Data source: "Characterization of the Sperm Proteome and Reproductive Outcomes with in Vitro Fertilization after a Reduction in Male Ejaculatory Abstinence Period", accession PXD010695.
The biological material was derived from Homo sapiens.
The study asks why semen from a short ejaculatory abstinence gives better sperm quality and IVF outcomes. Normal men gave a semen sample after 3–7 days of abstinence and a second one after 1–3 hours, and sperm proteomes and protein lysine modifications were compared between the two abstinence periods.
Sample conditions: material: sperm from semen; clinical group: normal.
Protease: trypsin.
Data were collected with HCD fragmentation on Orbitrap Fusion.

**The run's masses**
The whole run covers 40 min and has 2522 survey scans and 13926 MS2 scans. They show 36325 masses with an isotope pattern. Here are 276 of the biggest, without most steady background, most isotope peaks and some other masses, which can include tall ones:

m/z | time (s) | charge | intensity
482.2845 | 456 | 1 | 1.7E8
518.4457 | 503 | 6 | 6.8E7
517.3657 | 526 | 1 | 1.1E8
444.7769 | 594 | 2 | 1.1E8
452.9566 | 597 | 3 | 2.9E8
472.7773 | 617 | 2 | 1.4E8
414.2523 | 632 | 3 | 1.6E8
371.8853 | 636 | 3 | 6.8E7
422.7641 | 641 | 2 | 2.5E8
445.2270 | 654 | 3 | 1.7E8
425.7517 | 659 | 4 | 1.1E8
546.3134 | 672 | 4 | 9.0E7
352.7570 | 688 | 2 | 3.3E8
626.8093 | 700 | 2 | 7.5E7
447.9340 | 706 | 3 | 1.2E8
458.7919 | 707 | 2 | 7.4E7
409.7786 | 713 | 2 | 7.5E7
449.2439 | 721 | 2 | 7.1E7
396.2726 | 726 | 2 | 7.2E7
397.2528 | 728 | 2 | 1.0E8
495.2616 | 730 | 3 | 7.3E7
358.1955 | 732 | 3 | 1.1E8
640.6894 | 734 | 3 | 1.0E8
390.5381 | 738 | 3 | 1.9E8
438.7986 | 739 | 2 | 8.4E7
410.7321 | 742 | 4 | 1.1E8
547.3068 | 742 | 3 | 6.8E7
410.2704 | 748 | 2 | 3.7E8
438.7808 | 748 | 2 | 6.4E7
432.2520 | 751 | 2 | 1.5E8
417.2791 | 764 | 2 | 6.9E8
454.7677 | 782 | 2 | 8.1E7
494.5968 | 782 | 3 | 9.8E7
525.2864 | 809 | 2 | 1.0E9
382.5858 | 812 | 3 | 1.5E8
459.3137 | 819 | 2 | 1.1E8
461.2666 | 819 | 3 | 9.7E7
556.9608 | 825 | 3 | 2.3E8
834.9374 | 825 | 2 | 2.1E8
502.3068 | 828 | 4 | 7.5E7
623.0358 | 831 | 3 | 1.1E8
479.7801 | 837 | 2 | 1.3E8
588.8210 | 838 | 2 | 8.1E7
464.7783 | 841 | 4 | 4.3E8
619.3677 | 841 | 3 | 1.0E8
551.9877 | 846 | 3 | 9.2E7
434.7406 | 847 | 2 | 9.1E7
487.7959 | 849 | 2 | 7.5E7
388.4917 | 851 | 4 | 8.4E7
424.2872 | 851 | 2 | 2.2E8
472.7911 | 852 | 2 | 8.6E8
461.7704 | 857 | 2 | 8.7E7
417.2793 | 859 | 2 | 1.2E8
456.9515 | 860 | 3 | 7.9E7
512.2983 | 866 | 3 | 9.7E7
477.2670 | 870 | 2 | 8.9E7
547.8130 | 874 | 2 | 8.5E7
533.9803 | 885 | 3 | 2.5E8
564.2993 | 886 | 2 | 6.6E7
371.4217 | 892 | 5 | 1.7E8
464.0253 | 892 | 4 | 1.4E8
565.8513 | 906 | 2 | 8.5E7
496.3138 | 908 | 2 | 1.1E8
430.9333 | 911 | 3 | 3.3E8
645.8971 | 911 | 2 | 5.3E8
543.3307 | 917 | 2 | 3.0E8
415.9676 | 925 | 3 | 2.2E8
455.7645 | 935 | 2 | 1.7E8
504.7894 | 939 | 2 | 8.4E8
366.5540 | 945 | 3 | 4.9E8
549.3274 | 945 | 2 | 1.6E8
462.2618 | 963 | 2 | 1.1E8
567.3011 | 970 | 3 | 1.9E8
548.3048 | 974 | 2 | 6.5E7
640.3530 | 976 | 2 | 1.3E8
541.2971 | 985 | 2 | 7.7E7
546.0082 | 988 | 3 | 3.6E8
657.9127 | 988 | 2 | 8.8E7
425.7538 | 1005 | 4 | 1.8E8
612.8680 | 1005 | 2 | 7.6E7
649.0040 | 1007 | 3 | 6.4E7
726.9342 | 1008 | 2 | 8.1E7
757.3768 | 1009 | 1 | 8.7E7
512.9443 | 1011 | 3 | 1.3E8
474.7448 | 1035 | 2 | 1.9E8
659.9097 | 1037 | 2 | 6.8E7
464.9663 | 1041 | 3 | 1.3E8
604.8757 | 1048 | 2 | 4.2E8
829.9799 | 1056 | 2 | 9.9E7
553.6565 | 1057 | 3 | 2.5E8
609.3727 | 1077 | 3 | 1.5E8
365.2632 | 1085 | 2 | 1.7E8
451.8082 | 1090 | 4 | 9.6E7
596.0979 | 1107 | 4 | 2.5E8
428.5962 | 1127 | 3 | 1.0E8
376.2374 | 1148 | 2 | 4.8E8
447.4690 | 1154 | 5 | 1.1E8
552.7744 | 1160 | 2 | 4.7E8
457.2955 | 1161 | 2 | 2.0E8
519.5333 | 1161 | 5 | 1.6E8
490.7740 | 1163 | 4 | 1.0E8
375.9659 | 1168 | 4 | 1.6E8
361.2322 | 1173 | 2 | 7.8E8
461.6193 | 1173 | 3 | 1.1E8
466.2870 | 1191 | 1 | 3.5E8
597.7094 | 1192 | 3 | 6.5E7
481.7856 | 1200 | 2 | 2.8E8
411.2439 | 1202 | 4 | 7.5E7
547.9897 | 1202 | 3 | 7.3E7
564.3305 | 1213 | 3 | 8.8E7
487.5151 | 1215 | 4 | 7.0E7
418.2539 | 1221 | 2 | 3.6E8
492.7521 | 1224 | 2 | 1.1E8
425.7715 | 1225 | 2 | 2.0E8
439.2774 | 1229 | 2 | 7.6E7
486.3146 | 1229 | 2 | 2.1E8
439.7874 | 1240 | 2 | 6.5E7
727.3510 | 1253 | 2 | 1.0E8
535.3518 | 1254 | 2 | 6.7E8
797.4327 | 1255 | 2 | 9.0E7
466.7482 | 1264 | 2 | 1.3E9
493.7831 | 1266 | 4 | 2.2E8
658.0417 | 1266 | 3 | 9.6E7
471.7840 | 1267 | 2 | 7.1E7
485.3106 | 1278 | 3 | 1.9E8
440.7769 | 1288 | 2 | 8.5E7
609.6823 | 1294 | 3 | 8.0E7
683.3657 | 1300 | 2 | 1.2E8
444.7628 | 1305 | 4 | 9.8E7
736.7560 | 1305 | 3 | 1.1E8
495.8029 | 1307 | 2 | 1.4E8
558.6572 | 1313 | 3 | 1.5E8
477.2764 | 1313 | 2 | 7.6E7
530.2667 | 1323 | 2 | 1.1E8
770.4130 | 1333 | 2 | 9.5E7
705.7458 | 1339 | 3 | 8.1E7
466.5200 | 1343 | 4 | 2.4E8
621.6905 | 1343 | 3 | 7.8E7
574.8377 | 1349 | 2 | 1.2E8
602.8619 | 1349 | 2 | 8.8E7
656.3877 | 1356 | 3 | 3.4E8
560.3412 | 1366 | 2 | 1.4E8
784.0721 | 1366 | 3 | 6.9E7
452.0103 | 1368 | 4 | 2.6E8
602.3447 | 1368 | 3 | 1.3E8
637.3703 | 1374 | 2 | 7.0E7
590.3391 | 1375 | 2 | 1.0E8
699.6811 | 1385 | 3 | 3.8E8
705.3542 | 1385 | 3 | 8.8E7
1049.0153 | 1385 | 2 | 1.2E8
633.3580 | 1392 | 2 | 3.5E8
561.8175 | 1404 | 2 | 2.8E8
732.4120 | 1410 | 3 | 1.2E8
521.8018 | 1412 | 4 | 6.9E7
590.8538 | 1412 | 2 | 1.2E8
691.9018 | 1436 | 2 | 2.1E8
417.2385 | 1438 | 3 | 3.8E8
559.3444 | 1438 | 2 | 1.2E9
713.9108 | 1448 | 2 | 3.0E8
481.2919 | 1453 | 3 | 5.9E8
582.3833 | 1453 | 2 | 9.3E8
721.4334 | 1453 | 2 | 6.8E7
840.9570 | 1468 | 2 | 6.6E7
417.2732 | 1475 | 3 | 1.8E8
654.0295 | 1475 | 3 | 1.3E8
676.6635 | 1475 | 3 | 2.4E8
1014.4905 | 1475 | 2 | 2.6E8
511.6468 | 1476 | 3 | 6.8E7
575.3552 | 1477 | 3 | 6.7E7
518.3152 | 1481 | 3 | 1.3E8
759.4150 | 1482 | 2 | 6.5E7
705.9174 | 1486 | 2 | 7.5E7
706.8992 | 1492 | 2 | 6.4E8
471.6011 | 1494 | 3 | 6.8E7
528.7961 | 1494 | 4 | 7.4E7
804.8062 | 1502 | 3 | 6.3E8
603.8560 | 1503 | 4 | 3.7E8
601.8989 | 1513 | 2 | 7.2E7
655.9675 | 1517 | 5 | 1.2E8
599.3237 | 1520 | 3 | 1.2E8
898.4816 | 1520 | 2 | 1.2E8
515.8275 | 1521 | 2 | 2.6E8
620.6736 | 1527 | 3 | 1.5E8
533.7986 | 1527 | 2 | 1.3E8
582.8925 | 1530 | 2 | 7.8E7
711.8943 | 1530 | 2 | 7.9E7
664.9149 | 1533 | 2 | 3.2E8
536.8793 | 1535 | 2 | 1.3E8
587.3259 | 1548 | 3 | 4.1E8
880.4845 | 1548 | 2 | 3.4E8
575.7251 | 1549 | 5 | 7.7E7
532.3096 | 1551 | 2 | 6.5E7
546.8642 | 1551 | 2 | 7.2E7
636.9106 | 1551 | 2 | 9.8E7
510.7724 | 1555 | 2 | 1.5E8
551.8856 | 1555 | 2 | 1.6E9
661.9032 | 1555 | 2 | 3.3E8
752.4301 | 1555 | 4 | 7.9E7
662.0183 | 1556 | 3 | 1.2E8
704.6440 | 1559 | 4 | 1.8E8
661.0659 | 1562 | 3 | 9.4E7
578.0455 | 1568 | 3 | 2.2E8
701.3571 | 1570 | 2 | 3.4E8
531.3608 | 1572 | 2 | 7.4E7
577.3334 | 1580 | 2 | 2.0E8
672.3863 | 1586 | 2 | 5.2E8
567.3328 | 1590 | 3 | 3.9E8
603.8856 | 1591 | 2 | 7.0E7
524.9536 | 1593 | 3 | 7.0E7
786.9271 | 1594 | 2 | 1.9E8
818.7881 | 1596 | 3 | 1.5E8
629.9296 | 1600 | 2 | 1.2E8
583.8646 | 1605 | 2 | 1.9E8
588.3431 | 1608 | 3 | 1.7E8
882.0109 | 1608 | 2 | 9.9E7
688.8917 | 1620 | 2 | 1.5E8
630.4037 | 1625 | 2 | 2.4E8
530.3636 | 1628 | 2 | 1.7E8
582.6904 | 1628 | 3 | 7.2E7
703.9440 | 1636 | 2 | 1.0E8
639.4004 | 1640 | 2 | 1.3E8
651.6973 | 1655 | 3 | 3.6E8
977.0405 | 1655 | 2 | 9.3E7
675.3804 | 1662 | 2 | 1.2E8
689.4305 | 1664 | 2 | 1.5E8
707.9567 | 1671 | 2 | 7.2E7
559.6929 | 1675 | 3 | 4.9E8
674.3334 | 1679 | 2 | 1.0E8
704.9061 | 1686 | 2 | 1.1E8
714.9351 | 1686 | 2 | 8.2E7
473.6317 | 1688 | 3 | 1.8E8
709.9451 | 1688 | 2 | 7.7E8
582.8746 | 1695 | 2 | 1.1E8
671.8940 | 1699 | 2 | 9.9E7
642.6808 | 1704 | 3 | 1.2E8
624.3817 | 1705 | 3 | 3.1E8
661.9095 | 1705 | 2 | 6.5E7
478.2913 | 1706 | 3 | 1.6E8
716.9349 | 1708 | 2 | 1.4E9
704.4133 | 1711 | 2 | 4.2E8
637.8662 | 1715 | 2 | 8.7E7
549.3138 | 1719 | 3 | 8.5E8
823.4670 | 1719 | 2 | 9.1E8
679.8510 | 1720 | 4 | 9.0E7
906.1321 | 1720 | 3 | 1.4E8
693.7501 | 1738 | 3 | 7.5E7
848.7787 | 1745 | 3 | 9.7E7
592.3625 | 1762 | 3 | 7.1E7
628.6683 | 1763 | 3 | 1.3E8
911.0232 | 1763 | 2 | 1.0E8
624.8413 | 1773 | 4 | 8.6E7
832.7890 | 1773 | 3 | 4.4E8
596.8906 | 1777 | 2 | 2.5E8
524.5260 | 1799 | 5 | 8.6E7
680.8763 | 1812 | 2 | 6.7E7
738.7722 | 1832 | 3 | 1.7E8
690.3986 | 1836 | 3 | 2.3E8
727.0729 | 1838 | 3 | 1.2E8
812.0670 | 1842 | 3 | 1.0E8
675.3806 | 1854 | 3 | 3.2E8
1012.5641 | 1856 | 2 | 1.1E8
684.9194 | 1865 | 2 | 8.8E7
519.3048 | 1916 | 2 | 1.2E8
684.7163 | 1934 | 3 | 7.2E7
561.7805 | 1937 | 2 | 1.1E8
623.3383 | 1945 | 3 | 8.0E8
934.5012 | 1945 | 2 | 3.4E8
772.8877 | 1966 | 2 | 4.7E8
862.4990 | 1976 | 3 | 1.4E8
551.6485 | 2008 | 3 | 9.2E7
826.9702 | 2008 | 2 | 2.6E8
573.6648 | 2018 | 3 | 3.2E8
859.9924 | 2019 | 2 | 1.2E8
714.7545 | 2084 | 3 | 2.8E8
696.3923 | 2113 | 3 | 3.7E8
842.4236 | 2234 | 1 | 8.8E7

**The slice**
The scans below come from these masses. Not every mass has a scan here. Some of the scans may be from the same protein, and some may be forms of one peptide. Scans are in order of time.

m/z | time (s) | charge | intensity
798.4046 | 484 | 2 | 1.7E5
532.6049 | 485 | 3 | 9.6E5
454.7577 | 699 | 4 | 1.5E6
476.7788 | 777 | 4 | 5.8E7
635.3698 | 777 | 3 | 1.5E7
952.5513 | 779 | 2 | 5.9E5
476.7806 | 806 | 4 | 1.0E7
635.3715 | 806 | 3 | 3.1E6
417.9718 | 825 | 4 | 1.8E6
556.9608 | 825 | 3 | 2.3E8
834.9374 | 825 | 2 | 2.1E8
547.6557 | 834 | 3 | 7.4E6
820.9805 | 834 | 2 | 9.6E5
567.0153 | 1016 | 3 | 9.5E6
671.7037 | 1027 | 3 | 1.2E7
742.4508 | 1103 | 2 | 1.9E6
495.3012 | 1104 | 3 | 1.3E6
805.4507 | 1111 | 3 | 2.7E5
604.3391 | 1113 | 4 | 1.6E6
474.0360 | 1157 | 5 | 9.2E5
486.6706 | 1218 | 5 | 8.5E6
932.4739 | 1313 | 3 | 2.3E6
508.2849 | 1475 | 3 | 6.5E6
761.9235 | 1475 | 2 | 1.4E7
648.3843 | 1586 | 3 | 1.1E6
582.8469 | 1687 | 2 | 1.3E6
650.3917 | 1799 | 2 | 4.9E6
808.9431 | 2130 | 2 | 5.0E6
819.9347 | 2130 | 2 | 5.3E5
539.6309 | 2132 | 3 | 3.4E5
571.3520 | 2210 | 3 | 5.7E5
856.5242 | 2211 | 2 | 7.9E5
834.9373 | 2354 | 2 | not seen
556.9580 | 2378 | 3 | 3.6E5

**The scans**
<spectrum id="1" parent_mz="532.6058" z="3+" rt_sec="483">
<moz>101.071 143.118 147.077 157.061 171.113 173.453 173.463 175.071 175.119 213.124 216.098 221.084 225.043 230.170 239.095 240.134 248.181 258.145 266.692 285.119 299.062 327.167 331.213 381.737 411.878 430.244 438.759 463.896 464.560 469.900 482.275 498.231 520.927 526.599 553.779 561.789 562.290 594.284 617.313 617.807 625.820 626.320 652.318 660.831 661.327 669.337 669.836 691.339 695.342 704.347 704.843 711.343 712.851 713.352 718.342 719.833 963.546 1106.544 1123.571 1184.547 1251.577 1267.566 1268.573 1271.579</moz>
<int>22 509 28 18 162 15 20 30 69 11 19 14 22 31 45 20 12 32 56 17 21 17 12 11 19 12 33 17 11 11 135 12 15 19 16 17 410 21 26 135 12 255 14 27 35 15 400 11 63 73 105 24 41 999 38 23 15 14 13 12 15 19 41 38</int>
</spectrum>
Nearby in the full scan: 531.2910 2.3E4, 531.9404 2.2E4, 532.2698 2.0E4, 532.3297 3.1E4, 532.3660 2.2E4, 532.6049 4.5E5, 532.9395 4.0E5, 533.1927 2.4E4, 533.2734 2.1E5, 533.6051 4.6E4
Best candidate: GLSSQC(+57.02)SNTEK(+229.16)R
Conf.: 0.99
Ion assignments:
175.119 y1
266.692 y2^2
331.213 y3^2
381.737 y4^2
438.759 y5^2
963.546 y6
482.275 y6^2
1123.571 y7
562.290 y7^2
626.320 y8^2
669.836 y9^2
713.352 y10^2
171.113 b2
258.145 b3
711.343 b11^2
430.244 y5-NH3^2
1106.544 y7-NH3
553.779 y7-NH3^2
617.313 y8-H2O^2
617.807 y8-NH3^2
660.831 y9-H2O^2
661.327 y9-NH3^2
704.347 y10-H2O^2
704.843 y10-NH3^2
240.134 b3-H2O
327.167 b4-H2O
143.118 a2
526.599 parent-H2O^3
147.077 internal SS-CO
157.061 internal SS-H2O
175.071 internal SS
216.098 internal SQ
101.071 Imm-Q
230.170 intact tag

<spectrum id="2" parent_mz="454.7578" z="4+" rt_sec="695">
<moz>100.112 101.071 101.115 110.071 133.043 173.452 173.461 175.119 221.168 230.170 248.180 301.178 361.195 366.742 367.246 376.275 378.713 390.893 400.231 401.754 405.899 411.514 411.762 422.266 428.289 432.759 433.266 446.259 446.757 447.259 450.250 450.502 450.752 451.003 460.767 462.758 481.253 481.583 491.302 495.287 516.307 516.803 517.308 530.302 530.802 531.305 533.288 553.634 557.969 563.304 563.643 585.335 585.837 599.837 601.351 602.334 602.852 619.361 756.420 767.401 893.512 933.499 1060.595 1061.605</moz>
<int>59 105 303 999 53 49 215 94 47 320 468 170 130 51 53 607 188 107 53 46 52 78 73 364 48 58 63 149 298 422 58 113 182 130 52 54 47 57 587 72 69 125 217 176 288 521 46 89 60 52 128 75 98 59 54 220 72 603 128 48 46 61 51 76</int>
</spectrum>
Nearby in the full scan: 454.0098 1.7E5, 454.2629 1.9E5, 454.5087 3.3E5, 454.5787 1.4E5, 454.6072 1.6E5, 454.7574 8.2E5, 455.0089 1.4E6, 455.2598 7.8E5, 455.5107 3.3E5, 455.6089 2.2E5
Best candidate: no peptide assigned

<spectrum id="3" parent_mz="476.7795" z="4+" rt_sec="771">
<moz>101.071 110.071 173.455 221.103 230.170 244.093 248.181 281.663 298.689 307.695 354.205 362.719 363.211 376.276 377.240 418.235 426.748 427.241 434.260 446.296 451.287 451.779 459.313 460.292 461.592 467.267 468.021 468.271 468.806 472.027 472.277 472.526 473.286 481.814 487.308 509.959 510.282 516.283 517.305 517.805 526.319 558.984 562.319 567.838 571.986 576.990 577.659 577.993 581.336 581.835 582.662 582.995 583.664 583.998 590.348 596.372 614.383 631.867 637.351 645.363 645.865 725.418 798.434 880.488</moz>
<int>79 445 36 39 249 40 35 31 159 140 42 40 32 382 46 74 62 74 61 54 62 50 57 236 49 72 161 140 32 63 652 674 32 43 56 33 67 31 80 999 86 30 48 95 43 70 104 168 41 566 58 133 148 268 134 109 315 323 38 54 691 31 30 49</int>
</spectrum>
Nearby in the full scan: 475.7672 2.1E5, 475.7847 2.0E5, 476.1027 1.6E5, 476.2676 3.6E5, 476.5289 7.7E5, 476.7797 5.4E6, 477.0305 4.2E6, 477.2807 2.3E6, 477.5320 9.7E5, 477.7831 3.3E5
Best candidate: (+229.16)-FGQK(+229.16)DQQHTK(+229.16)
Conf.: 0.99
Ion assignments:
376.276 y1
614.383 y3
307.695 y3^2
509.959 y9^3
377.240 b1
434.260 b2
562.319 b3
460.292 b4^2
517.805 b5^2
581.835 b6^2
645.865 b7^2
510.282 b9^3
459.313 y2-H2O
596.372 y3-H2O
298.689 y3-H2O^2
725.418 y4-NH3
362.719 y4-H2O^2
363.211 y4-NH3^2
426.748 y5-H2O^2
427.241 y5-NH3^2
451.287 b4-H2O^2
451.779 b4-NH3^2
637.351 b7-NH3^2
472.277 parent-H2O^4
472.526 parent-NH3^4
244.093 internal DQ
101.071 Imm-Q
110.071 Imm-H
230.170 intact tag

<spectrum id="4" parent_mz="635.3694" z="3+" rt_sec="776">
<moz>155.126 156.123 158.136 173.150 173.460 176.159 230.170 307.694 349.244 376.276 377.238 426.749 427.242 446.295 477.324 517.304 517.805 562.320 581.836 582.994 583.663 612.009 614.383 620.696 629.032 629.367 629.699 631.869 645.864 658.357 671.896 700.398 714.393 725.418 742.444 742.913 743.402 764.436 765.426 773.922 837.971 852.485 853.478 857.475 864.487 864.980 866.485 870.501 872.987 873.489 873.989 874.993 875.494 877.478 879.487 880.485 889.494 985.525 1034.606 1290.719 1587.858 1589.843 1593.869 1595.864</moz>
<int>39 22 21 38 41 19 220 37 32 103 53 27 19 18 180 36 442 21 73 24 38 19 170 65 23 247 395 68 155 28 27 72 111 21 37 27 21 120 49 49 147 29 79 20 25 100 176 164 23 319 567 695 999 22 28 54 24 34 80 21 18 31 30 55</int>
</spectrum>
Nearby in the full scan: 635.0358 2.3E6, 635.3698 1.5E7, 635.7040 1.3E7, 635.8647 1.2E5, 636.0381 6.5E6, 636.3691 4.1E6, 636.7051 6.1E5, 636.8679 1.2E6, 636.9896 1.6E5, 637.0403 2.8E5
Same neutral mass as scan 3, at another charge and at about the same time. The peaks in common include that scan's b1, b3, b5^2, b6^2, b7^2, y1, y3 and y3^2.
Best candidate: (+229.16)-FGQK(+229.16)DQQHTK(+229.16)
Conf.: 0.99
Ion assignments:
376.276 y1
477.324 y2
614.383 y3
307.694 y3^2
742.444 y4
870.501 y5
985.525 y6
671.896 y7^2
764.436 y9^2
377.238 b1
562.320 b3
1034.606 b5
517.805 b5^2
581.836 b6^2
1290.719 b7
645.864 b7^2
714.393 b8^2
725.418 y4-NH3
852.485 y5-H2O
853.478 y5-NH3
426.749 y5-H2O^2
427.242 y5-NH3^2
349.244 a1
629.367 parent-H2O^3
629.699 parent-NH3^3
230.170 intact tag

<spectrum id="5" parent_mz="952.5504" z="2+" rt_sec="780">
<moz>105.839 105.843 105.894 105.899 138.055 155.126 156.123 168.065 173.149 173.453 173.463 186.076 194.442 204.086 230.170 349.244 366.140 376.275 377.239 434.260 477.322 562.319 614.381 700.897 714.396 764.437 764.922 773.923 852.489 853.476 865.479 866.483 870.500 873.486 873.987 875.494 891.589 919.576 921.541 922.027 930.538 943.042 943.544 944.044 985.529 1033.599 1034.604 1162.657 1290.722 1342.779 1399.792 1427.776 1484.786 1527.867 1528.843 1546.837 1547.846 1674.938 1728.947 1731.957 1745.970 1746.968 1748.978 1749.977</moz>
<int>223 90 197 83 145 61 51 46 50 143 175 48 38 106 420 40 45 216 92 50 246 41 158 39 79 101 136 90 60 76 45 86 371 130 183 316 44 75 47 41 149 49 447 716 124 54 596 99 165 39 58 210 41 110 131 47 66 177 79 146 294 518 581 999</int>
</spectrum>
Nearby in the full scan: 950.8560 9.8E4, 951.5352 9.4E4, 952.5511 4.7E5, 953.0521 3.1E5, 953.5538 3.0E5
Same neutral mass as scan 4, at another charge and at about the same time. Shared peaks include scan 4's b7, b8^2, y1, y2, y3, y5, y6 and y9^2.
Best candidate: (+229.16)-FGQK(+229.16)DQQHTK(+229.16)
Conf.: 0.99
Ion assignments:
376.275 y1
477.322 y2
614.381 y3
870.500 y5
985.529 y6
1342.779 y7
1527.867 y9
764.437 y9^2
377.239 b1
434.260 b2
562.319 b3
919.576 b4
1034.604 b5
1162.657 b6
1290.722 b7
1427.776 b8
714.396 b8^2
1528.843 b9
764.922 b9^2
852.489 y5-H2O
853.476 y5-NH3
349.244 a1
1399.792 a8
943.544 parent-H2O^2
944.044 parent-NH3^2
230.170 intact tag

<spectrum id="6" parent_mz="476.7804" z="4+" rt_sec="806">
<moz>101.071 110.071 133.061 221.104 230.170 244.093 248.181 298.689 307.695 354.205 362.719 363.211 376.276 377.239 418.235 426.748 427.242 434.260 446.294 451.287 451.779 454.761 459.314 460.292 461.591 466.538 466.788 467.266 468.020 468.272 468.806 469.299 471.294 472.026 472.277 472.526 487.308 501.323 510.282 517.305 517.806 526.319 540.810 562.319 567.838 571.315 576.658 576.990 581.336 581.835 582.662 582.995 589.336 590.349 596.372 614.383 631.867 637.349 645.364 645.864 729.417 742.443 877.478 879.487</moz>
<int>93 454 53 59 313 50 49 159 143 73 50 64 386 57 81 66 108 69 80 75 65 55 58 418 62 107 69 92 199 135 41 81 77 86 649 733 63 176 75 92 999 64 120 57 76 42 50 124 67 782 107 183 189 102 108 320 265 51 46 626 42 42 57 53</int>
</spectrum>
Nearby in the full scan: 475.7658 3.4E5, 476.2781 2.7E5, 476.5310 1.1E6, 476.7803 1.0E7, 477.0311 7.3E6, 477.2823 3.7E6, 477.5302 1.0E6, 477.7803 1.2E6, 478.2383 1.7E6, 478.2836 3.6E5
Same precursor as scan 3. Shared peaks include that scan's b4^2, b5^2, b6^2, b7^2, b9^3, y1, y3 and y3^2.
Best candidate: (+229.16)-FGQK(+229.16)DQQHTK(+229.16)
Conf.: 0.99
Ion assignments:
376.276 y1
614.383 y3
307.695 y3^2
742.443 y4
377.239 b1
434.260 b2
562.319 b3
460.292 b4^2
517.806 b5^2
581.835 b6^2
645.864 b7^2
510.282 b9^3
459.314 y2-H2O
596.372 y3-H2O
298.689 y3-H2O^2
362.719 y4-H2O^2
363.211 y4-NH3^2
426.748 y5-H2O^2
427.242 y5-NH3^2
451.287 b4-H2O^2
451.779 b4-NH3^2
637.349 b7-NH3^2
472.277 parent-H2O^4
472.526 parent-NH3^4
244.093 internal DQ
101.071 Imm-Q
110.071 Imm-H
230.170 intact tag

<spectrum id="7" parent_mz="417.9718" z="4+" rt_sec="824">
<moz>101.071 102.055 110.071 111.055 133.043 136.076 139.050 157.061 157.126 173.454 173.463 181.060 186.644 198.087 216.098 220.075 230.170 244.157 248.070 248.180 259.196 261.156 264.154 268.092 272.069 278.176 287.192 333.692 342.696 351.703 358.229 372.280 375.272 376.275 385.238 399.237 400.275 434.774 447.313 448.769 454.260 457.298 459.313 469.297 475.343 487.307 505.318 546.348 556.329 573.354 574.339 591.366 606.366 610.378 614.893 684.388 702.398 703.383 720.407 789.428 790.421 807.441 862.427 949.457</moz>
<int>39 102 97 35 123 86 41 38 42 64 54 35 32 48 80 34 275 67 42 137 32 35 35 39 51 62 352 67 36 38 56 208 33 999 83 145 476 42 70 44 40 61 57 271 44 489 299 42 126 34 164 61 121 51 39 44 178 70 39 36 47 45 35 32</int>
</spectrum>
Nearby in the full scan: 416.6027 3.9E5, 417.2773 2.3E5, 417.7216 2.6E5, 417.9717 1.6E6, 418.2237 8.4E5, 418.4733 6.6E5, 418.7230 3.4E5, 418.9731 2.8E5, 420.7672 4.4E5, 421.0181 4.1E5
Best candidate: (+229.16)-GLSSQC(+57.02)SNTEK(+229.16)
Conf.: 0.99
Ion assignments:
376.275 y1
505.318 y2
606.366 y3
720.407 y4
807.441 y5
287.192 b1
400.275 b2
487.307 b3
574.339 b4
702.398 b5
862.427 b6
949.457 b7
244.157 y2-H2O^2
703.383 y4-NH3
351.703 y4-H2O^2
789.428 y5-H2O
790.421 y5-NH3
469.297 b3-H2O
556.329 b4-H2O
684.388 b5-H2O
259.196 a1
372.280 a2
459.313 a3
546.348 a4
198.087 internal SQ-H2O
216.098 internal SQ
220.075 internal C(+57.02)S-CO
248.070 internal C(+57.02)S
101.071 Imm-Q
102.055 Imm-E
133.043 Imm-C(cam)
230.170 intact tag

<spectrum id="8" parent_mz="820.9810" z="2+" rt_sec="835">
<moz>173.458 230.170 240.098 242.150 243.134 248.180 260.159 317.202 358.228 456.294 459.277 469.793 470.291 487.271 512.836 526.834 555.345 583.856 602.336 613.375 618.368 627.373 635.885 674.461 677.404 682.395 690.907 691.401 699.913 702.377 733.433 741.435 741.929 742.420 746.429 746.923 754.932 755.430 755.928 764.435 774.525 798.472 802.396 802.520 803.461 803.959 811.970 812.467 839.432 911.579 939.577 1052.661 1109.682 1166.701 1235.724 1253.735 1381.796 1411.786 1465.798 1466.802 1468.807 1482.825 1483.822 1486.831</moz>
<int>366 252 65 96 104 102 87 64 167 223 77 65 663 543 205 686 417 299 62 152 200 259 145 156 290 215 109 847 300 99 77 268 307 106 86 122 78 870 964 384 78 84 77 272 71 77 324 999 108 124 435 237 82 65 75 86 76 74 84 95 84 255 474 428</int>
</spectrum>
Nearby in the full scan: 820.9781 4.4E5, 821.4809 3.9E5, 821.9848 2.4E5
Best candidate: (+229.16)-SK(+229.16)QHLGGSQQL
Conf.: 0.99
Ion assignments:
260.159 y2
702.377 y7
839.432 y8
317.202 b1
674.461 b2
802.520 b3
939.577 b4
1052.661 b5
526.834 b5^2
1109.682 b6
555.345 b6^2
1166.701 b7
583.856 b7^2
1253.735 b8
627.373 b8^2
1381.796 b9
691.401 b9^2
755.430 b10^2
242.150 y2-H2O
243.134 y2-NH3
1235.724 b8-H2O
618.368 b8-H2O^2
682.395 b9-H2O^2
746.429 b10-H2O^2
746.923 b10-NH3^2
774.525 a3
911.579 a4
811.970 parent-H2O^2
812.467 parent-NH3^2
230.170 intact tag
755.928 b10^2 iso1

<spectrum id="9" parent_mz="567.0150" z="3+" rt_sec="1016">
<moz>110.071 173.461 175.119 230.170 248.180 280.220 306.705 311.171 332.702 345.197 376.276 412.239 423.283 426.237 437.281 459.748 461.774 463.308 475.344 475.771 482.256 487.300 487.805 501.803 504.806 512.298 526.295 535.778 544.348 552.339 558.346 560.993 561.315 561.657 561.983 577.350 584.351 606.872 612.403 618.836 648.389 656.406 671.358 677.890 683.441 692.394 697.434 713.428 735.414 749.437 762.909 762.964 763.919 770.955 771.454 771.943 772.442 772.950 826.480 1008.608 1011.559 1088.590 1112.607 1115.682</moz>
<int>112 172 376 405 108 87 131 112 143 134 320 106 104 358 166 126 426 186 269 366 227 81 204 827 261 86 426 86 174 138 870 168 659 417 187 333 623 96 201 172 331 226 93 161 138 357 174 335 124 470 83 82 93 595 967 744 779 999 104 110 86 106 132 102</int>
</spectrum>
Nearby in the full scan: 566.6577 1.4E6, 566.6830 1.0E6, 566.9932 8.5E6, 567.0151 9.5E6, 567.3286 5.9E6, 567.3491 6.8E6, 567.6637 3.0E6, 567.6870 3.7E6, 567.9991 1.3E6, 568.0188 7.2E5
Best candidate: (+229.16)-K(+229.16)TGQEIPVNVR
Conf.: 0.99
Ion assignments:
175.119 y1
487.300 y4
584.351 y5
697.434 y6
826.480 y7
1011.559 y9
1112.607 y10
437.281 b4^2
501.803 b5^2
1115.682 b6
558.346 b6^2
606.872 b7^2
656.406 b8^2
713.428 b9^2
762.964 b10^2
311.171 internal PVN
230.170 intact tag

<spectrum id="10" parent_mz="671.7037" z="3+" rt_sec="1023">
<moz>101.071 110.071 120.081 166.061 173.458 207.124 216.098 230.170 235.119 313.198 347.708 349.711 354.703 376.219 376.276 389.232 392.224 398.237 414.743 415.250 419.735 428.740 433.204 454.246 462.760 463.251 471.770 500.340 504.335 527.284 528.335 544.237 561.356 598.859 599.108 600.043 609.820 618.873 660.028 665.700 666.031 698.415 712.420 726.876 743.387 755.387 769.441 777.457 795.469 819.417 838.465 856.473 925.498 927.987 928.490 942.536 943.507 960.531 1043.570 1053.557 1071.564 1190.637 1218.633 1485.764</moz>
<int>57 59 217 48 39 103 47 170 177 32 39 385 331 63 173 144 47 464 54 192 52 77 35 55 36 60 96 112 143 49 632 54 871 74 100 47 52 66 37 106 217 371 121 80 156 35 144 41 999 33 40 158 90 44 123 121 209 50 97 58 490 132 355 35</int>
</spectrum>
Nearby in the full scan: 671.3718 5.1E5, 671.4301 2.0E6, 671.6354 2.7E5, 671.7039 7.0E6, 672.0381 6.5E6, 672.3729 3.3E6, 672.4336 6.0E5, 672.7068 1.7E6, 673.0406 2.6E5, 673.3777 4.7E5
Best candidate: (+229.16)-GQLPSGSSQFPHGQK(+229.16)
Conf.: 0.99
Ion assignments:
376.276 y1
504.335 y2
561.356 y3
698.415 y4
349.711 y4^2
795.469 y5
398.237 y5^2
942.536 y6
471.770 y6^2
1485.764 y12
743.387 y12^2
415.250 b2
528.335 b3
712.420 b5
769.441 b6
856.473 b7
943.507 b8
1071.564 b9
1218.633 b10
726.876 b12^2
755.387 b13^2
819.417 b14^2
527.284 y7-NH3^2
838.465 b7-H2O
925.498 b8-H2O
1053.557 b9-H2O
500.340 a3
1043.570 a9
1190.637 a10
665.700 parent-H2O^3
666.031 parent-NH3^3
207.124 internal PH-CO
216.098 internal SQ
235.119 internal PH
544.237 internal PSGSSQ
101.071 Imm-Q
110.071 Imm-H
120.081 Imm-F
230.170 intact tag

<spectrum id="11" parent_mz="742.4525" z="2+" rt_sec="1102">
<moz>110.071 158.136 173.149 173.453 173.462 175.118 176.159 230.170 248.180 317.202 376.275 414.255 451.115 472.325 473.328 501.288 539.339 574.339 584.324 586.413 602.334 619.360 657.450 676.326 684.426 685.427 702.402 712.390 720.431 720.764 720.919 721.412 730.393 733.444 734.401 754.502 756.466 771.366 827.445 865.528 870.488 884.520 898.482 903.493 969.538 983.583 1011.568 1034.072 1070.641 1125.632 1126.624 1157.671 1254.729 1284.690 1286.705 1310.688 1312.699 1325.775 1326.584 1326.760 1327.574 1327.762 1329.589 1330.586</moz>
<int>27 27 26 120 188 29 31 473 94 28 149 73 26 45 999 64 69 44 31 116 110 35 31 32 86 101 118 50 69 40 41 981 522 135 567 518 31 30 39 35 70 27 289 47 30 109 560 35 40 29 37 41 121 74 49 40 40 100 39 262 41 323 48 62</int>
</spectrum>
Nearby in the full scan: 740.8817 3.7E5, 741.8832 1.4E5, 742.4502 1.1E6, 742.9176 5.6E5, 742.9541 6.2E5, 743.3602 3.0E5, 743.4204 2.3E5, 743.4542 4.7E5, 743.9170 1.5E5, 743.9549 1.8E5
Best candidate: (+229.16)-PSSTQPALPK(+229.16)
Conf.: 0.99
Ion assignments:
376.275 y1
473.328 y2
586.413 y3
657.450 y4
754.502 y5
1070.641 y8
1157.671 y9
414.255 b2
501.288 b3
602.334 b4
730.393 b5
827.445 b6
898.482 b7
1011.568 b8
865.528 y6-NH3
584.324 b4-H2O
574.339 a4
702.402 a5
870.488 a7
733.444 parent-H2O^2
230.170 intact tag

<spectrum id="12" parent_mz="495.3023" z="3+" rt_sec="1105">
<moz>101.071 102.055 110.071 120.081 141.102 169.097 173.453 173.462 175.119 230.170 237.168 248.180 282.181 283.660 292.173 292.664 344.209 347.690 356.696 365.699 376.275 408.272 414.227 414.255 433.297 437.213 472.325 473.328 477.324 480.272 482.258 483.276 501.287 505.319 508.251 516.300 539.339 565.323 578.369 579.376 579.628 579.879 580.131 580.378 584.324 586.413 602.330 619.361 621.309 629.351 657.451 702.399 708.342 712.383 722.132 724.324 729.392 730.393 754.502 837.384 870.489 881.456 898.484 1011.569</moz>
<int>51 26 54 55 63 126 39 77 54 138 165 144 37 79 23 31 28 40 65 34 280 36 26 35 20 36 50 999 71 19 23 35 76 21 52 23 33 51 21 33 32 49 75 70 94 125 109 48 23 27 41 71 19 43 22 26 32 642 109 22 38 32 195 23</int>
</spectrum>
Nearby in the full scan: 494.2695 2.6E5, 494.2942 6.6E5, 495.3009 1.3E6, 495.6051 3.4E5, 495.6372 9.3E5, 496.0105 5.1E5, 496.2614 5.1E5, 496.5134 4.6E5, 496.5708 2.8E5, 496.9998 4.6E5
The same neutral mass as scan 11, at another charge and at about the same time. Shared peaks include that scan's b5, b7, b8, y1, y2, y3, y4 and y5.
Best candidate: (+229.16)-PSSTQPALPK(+229.16)
Conf.: 0.99
Ion assignments:
376.275 y1
473.328 y2
237.168 y2^2
586.413 y3
657.451 y4
754.502 y5
414.255 b2
501.287 b3
602.330 b4
730.393 b5
898.484 b7
1011.569 b8
483.276 b3-H2O
584.324 b4-H2O
712.383 b5-H2O
881.456 b7-NH3
702.399 a5
870.489 a7
141.102 internal PA-CO
169.097 internal PA
282.181 internal PAL
101.071 Imm-Q
230.170 intact tag

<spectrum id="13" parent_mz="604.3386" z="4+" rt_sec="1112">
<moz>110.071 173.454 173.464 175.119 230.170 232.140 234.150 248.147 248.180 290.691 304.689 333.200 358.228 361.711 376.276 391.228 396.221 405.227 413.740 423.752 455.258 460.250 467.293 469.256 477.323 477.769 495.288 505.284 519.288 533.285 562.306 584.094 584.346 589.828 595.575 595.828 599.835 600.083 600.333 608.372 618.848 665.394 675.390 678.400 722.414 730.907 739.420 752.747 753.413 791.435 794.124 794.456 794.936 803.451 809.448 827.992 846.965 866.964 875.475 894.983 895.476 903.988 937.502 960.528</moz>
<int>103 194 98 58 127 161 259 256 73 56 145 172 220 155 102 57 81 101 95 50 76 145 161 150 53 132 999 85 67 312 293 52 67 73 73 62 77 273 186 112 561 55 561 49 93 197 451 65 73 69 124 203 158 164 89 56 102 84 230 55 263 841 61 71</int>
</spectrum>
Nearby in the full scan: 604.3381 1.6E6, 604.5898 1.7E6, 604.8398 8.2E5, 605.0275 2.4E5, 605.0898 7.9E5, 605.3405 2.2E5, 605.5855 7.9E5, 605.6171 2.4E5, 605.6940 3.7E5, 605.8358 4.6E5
Best candidate: (+229.16)-QHLGGSQQLLNYK(+229.16)QEGR
Conf.: 0.99
Ion assignments:
175.119 y1
232.140 y2
423.752 y5^2
505.284 y6^2
562.306 y7^2
618.848 y8^2
675.390 y9^2
739.420 y10^2
803.451 y11^2
846.965 y12^2
875.475 y13^2
903.988 y14^2
960.528 y15^2
358.228 b1
495.288 b2
248.147 b2^2
608.372 b3
304.689 b3^2
665.394 b4
333.200 b4^2
722.414 b5
361.711 b5^2
809.448 b6
405.227 b6^2
937.502 b7
469.256 b7^2
533.285 b8^2
589.828 b9^2
730.907 y10-NH3^2
794.936 y11-NH3^2
866.964 y13-NH3^2
894.983 y14-H2O^2
895.476 y14-NH3^2
791.435 b6-H2O
396.221 b6-H2O^2
460.250 b7-H2O^2
467.293 a2
599.835 parent-H2O^4
600.083 parent-NH3^4
110.071 Imm-H
230.170 intact tag
600.333 parent-NH3^4 iso1

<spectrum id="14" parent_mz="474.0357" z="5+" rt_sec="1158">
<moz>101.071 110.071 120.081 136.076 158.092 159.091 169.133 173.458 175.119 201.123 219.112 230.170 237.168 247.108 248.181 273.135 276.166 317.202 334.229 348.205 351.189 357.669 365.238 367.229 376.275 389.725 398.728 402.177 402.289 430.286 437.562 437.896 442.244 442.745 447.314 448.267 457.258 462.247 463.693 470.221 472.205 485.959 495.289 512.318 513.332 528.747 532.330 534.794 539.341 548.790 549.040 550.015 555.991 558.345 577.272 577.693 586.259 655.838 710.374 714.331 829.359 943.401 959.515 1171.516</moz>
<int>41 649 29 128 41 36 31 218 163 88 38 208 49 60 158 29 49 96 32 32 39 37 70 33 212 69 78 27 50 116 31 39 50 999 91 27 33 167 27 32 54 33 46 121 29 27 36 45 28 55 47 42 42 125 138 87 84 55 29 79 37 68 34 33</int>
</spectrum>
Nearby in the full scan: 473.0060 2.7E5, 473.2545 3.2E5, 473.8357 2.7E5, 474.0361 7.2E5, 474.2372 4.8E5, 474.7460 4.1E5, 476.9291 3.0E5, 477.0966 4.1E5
Best candidate: (+229.16)-SIQHTYHVDINDHDWTR
Conf.: 0.99
Ion assignments:
175.119 y1
276.166 y2
462.247 y3
577.272 y4
714.331 y5
357.669 y5^2
829.359 y6
943.401 y7
472.205 y7^2
528.747 y8^2
1171.516 y9
586.259 y9^2
317.202 b1
430.286 b2
558.345 b3
348.205 b4^2
398.728 b5^2
959.515 b6
548.790 b7^2
655.838 b9^2
437.562 b9^3
158.092 y1-NH3
463.693 y7-NH3^2
389.725 b5-H2O^2
402.289 a2
402.177 internal HTY
101.071 Imm-Q
110.071 Imm-H
136.076 Imm-Y
159.091 Imm-W
230.170 intact tag
437.896 b9^3 iso1

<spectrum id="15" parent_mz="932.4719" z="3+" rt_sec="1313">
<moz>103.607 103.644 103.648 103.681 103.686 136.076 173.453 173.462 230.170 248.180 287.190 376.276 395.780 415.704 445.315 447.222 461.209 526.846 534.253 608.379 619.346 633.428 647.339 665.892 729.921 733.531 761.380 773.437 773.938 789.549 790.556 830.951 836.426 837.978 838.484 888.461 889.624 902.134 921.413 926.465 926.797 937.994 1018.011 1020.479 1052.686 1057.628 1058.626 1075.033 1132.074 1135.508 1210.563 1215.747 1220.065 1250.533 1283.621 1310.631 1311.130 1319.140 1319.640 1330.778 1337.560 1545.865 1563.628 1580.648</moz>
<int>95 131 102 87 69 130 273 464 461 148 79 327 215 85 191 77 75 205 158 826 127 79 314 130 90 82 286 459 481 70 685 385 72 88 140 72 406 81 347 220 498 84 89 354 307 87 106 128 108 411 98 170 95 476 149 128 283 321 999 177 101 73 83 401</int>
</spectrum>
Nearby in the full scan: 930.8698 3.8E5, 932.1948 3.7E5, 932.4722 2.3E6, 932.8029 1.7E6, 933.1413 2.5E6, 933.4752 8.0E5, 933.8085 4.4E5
Best candidate: (+229.16)-GC(+57.02)SLNC(+57.02)VDDSQDYYVGK(+229.16)K(+229.16)
Conf.: 0.99
Ion assignments:
376.276 y1
733.531 y2
790.556 y3
395.780 y3^2
889.624 y4
445.315 y4^2
1052.686 y5
526.846 y5^2
1215.747 y6
608.379 y6^2
1330.778 y7
665.892 y7^2
729.921 y8^2
1545.865 y9
773.437 y9^2
830.951 y10^2
888.461 y11^2
937.994 y12^2
1018.011 y13^2
1075.033 y14^2
287.190 b1
447.222 b2
534.253 b3
647.339 b4
761.380 b5
921.413 b6
1020.479 b7
1135.508 b8
1250.533 b9
1337.560 b10
1580.648 b12
1210.563 b17^2
1563.628 b12-NH3
619.346 a4
926.465 parent-H2O^3
926.797 parent-NH3^3
136.076 Imm-Y
230.170 intact tag
773.938 y9^2 iso1

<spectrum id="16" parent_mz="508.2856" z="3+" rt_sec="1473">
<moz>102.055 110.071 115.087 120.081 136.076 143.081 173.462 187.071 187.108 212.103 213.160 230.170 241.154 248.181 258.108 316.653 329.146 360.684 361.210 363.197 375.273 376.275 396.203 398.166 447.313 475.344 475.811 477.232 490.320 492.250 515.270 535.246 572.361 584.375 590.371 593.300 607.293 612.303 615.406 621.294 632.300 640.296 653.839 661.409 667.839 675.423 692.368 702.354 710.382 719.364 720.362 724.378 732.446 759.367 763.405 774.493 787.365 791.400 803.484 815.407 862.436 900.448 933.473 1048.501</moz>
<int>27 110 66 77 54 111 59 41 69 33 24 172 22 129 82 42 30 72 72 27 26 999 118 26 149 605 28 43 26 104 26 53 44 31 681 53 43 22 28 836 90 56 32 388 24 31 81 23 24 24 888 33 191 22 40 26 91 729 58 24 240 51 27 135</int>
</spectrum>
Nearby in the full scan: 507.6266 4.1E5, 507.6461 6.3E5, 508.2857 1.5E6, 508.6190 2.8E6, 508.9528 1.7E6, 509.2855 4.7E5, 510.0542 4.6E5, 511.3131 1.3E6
Best candidate: (+229.16)-MMEVAAADVK(+229.16)
Conf.: 0.99
Ion assignments:
376.275 y1
475.344 y2
590.371 y3
661.409 y4
732.446 y5
803.484 y6
361.210 b1
492.250 b2
621.294 b3
720.362 b4
791.400 b5
862.436 b6
933.473 b7
1048.501 b8
572.361 y3-H2O
702.354 b4-H2O
593.300 a3
692.368 a4
763.405 a5
115.087 internal AA-CO
143.081 internal AA
187.071 internal AD
258.108 internal AAD
329.146 internal AAAD
102.055 Imm-E
230.170 intact tag

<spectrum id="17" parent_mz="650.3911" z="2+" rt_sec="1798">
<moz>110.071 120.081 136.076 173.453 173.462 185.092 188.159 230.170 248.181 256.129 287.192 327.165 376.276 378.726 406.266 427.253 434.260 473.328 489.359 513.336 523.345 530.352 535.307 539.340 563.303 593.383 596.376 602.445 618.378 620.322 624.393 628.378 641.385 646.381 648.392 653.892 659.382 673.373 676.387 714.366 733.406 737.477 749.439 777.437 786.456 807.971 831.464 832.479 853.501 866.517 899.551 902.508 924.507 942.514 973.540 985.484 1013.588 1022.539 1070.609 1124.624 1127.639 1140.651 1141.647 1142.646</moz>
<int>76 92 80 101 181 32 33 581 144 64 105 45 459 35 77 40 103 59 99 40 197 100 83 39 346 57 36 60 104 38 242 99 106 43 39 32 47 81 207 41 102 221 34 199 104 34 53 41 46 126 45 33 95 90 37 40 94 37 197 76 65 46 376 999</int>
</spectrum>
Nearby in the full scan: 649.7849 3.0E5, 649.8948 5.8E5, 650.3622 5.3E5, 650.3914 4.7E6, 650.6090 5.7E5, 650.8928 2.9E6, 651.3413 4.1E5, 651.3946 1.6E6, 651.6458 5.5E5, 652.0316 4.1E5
Best candidate: (+229.16)-GFELTFK(+229.16)
Conf.: 0.99
Ion assignments:
376.276 y1
523.345 y2
624.393 y3
737.477 y4
866.517 y5
1013.588 y6
287.192 b1
434.260 b2
563.303 b3
676.387 b4
777.437 b5
924.507 b6
406.266 a2
535.307 a3
648.392 a4
749.439 a5
641.385 parent-H2O^2
120.081 Imm-F
230.170 intact tag

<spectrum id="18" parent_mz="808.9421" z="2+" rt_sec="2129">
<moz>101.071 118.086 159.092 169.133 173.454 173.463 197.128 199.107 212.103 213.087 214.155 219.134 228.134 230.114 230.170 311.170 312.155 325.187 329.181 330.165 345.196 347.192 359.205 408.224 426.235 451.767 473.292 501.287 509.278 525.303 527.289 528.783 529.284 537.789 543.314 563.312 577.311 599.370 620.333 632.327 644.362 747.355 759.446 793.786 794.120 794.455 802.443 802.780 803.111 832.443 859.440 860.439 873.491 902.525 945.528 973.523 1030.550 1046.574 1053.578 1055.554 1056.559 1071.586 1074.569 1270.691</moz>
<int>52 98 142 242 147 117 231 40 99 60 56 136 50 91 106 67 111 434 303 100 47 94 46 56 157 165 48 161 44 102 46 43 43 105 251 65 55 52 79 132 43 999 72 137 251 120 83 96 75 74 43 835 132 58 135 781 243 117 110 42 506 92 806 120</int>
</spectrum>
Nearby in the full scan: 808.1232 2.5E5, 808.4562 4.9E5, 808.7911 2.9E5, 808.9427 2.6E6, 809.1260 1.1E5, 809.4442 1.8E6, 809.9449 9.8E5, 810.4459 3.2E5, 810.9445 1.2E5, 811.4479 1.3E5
Best candidate: (+229.16)-DGVMDLLTPVQTV
Conf.: 0.99
Ion assignments:
118.086 y1
219.134 y2
347.192 y3
543.314 y5
644.362 y6
345.196 b1
501.287 b3
632.327 b4
747.355 b5
860.439 b6
973.523 b7
1074.569 b8
1270.691 b10
329.181 y3-H2O
330.165 y3-NH3
525.303 y5-H2O
1056.559 b8-H2O
473.292 a3
832.443 a6
945.528 a7
1046.574 a8
169.133 internal PV-CO
197.128 internal PV
199.107 internal TP
212.103 internal QT-H2O
228.134 internal VQ
230.114 internal QT
325.187 internal PVQ
426.235 internal TPVQ
101.071 Imm-Q
230.170 intact tag

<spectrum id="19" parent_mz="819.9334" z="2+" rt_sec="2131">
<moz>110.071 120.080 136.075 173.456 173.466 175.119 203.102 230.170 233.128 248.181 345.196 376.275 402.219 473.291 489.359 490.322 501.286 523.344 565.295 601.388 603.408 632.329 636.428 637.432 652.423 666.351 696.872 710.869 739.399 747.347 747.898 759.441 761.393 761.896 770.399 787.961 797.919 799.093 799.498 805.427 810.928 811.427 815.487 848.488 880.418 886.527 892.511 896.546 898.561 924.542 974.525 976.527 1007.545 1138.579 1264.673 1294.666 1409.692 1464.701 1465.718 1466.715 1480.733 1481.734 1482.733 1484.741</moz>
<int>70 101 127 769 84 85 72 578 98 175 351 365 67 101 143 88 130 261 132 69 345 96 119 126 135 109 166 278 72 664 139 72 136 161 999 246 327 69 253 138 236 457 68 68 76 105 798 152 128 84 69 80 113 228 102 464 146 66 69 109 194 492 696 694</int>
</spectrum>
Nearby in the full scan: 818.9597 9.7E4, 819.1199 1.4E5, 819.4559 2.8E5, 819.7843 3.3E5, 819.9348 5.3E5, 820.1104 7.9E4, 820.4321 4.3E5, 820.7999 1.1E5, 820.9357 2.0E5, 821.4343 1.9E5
Best candidate: no confident match

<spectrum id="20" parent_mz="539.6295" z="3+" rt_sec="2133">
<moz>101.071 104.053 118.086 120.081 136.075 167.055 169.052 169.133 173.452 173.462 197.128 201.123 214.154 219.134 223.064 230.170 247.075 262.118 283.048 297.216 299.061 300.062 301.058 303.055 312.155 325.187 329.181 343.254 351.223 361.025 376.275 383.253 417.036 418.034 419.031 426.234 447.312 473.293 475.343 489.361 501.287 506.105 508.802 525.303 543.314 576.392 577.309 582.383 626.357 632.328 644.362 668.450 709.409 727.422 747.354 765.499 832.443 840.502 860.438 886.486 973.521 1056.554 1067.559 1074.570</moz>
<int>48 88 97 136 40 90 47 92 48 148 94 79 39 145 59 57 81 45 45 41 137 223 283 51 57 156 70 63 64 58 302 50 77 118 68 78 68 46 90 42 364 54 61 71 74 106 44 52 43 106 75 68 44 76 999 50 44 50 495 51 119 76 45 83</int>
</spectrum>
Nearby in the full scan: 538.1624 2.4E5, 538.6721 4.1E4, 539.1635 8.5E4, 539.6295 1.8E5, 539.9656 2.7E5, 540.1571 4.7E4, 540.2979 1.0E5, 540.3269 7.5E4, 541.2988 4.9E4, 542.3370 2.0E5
The same neutral mass as scan 18, at another charge and at about the same time. Shared peaks include that scan's b5, b6, b7, b8, y1, y2, y5 and y6.
Best candidate: (+229.16)-DGVMDLLTPVQTV
Conf.: 0.99
Ion assignments:
118.086 y1
219.134 y2
543.314 y5
644.362 y6
501.287 b3
632.328 b4
747.354 b5
860.438 b6
973.521 b7
1074.570 b8
201.123 y2-H2O
329.181 y3-H2O
525.303 y5-H2O
626.357 y6-H2O
1056.554 b8-H2O
473.293 a3
832.443 a6
169.133 internal PV-CO
197.128 internal PV
247.075 internal MD
325.187 internal PVQ
426.234 internal TPVQ
101.071 Imm-Q
104.053 Imm-M
230.170 intact tag

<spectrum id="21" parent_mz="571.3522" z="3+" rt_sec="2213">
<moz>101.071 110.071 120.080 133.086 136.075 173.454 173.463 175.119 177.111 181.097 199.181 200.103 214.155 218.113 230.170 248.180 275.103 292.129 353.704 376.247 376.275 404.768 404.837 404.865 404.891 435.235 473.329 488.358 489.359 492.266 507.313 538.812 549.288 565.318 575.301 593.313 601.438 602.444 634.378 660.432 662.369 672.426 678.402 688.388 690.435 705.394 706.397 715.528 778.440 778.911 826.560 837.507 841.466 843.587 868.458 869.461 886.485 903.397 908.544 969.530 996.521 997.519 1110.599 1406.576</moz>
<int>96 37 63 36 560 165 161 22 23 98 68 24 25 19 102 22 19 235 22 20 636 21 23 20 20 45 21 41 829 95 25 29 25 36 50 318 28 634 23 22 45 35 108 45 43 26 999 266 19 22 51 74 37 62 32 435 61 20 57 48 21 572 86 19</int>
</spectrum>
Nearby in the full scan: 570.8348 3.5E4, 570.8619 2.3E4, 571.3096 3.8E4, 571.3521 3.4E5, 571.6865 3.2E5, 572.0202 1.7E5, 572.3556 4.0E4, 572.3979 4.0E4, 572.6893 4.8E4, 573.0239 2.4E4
Best candidate: (+229.16)-FDTIYQILLK(+229.16)
Conf.: 0.99
Ion assignments:
376.275 y1
489.359 y2
602.444 y3
715.528 y4
843.587 y5
492.266 b2
593.313 b3
706.397 b4
869.461 b5
997.519 b6
1110.599 b7
826.560 y5-NH3
575.301 b3-H2O
688.388 b4-H2O
565.318 a3
678.402 a4
841.466 a5
969.530 a6
292.129 internal YQ
101.071 Imm-Q
120.080 Imm-F
136.075 Imm-Y
230.170 intact tag

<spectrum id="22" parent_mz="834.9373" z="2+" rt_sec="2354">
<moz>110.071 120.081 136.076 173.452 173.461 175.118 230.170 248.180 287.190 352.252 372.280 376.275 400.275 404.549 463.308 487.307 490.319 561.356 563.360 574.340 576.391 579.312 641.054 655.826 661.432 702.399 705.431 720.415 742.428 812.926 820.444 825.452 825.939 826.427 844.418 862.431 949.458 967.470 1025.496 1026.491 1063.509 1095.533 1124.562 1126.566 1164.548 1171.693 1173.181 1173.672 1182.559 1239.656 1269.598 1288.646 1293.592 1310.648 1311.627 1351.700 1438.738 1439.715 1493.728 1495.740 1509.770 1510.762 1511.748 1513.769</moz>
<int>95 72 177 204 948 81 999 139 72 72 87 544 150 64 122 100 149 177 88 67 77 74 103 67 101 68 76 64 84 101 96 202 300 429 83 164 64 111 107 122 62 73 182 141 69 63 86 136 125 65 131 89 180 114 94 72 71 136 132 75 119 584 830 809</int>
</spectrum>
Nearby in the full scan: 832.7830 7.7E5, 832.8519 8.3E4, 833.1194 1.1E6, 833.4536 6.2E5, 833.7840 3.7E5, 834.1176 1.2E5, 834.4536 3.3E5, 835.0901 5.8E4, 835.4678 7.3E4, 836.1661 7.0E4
Same neutral mass as scan 7, at another charge, but 25 min later. The peaks in common include scan 7's b2, b3, b4, b5, b6, b7, y1 and y4.
Best candidate: (+229.16)-GLSSQC(+57.02)SNTEK(+229.16)
Conf.: 0.99
Ion assignments:
376.275 y1
720.415 y4
967.470 y6
1095.533 y7
1182.559 y8
1269.598 y9
287.190 b1
400.275 b2
487.307 b3
574.340 b4
702.399 b5
862.431 b6
949.458 b7
1063.509 b8
1164.548 b9
1293.592 b10
844.418 b6-H2O
372.280 a2
825.939 parent-H2O^2
826.427 parent-NH3^2
230.170 intact tag

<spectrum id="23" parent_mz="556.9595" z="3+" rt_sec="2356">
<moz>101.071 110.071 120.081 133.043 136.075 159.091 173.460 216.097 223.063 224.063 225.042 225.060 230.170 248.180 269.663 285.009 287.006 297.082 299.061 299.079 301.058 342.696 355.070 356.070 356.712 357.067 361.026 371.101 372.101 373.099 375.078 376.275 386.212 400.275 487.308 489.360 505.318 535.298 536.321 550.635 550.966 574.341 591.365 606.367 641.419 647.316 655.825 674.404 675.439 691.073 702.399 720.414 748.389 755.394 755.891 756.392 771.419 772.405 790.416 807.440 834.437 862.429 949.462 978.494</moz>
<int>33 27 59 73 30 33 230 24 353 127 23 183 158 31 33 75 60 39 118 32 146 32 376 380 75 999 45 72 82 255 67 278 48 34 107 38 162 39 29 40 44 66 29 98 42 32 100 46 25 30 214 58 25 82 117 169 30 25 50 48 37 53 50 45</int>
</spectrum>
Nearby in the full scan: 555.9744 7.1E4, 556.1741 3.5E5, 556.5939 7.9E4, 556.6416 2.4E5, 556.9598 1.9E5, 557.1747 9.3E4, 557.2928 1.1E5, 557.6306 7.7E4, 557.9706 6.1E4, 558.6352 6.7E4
Same neutral mass as scan 7, in a different charge state, but 26 min later. Recurring here: that scan's b5, b6, b7, y1, y2, y3, y4 and y5.
Best candidate: (+229.16)-GLSSQC(+57.02)SNTEK(+229.16)
Conf.: 0.99
Ion assignments:
376.275 y1
505.318 y2
606.367 y3
720.414 y4
807.440 y5
400.275 b2
487.308 b3
574.341 b4
702.399 b5
862.429 b6
949.462 b7
790.416 y5-NH3
674.404 a5
834.437 a6
101.071 Imm-Q
133.043 Imm-C(cam)
230.170 intact tag

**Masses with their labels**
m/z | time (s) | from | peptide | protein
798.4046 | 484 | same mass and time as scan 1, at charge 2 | GLSSQC(+57.02)SNTEK(+229.16)R | SEMG2
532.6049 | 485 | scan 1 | GLSSQC(+57.02)SNTEK(+229.16)R | SEMG2
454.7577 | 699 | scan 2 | unlabelled | -
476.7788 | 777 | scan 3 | (+229.16)-FGQK(+229.16)DQQHTK(+229.16) | SEMG2
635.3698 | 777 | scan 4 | (+229.16)-FGQK(+229.16)DQQHTK(+229.16) | SEMG2
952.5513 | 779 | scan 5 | (+229.16)-FGQK(+229.16)DQQHTK(+229.16) | SEMG2
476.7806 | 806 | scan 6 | (+229.16)-FGQK(+229.16)DQQHTK(+229.16) | SEMG2
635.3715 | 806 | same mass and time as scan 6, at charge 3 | (+229.16)-FGQK(+229.16)DQQHTK(+229.16) | SEMG2
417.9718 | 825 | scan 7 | (+229.16)-GLSSQC(+57.02)SNTEK(+229.16) | SEMG2
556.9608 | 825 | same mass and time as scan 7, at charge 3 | (+229.16)-GLSSQC(+57.02)SNTEK(+229.16) | SEMG2
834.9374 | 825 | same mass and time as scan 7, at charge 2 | (+229.16)-GLSSQC(+57.02)SNTEK(+229.16) | SEMG2
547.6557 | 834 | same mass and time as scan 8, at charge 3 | (+229.16)-SK(+229.16)QHLGGSQQL | SEMG2
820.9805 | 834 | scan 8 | (+229.16)-SK(+229.16)QHLGGSQQL | SEMG2
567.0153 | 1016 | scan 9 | (+229.16)-K(+229.16)TGQEIPVNVR | CNDP2
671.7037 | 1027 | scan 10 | (+229.16)-GQLPSGSSQFPHGQK(+229.16) | SEMG2
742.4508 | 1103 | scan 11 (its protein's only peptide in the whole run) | (+229.16)-PSSTQPALPK(+229.16) | NDUFS7 (rests on one peptide)
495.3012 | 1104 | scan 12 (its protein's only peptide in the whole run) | (+229.16)-PSSTQPALPK(+229.16) | NDUFS7 (rests on one peptide)
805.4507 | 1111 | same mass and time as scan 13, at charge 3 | (+229.16)-QHLGGSQQLLNYK(+229.16)QEGR | SEMG2
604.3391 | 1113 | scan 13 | (+229.16)-QHLGGSQQLLNYK(+229.16)QEGR | SEMG2
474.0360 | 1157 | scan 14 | (+229.16)-SIQHTYHVDINDHDWTR | SEMG2
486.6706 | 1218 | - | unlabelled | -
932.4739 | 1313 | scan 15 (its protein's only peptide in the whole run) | (+229.16)-GC(+57.02)SLNC(+57.02)VDDSQDYYVGK(+229.16)K(+229.16) | PSCA (rests on one peptide)
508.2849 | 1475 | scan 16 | (+229.16)-MMEVAAADVK(+229.16) | CNDP2
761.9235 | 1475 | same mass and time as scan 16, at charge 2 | (+229.16)-MMEVAAADVK(+229.16) | CNDP2
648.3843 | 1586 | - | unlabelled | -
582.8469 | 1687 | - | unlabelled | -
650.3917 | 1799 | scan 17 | (+229.16)-GFELTFK(+229.16) | DDOST
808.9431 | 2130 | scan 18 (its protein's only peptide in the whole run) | (+229.16)-DGVMDLLTPVQTV | PARS2 (rests on one peptide)
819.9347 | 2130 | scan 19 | unlabelled | -
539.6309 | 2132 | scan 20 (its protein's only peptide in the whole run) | (+229.16)-DGVMDLLTPVQTV | PARS2 (rests on one peptide)
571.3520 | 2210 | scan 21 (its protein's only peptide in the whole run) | (+229.16)-FDTIYQILLK(+229.16) | TRIM25 (rests on one peptide)
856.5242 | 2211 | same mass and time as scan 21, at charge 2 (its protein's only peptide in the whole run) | (+229.16)-FDTIYQILLK(+229.16) | TRIM25 (rests on one peptide)
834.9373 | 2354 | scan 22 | (+229.16)-GLSSQC(+57.02)SNTEK(+229.16) | SEMG2
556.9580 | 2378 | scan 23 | (+229.16)-GLSSQC(+57.02)SNTEK(+229.16) | SEMG2

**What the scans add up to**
- Scans 1, 3, 4, 5, 6, 7, 8, 10, 13, 14, 22 and 23: 7 peptides of Semenogelin-2 (SEMG2, Q02383). These scans cover residues 30-44, 49-58, 64-80, 96-114 and 154-165 of its 582 residues.
- Scans 9 and 16: 2 peptides of Cytosolic non-specific dipeptidase (CNDP2, Q96KP4). These scans cover residues 44-53 and 149-159 of its 475 residues.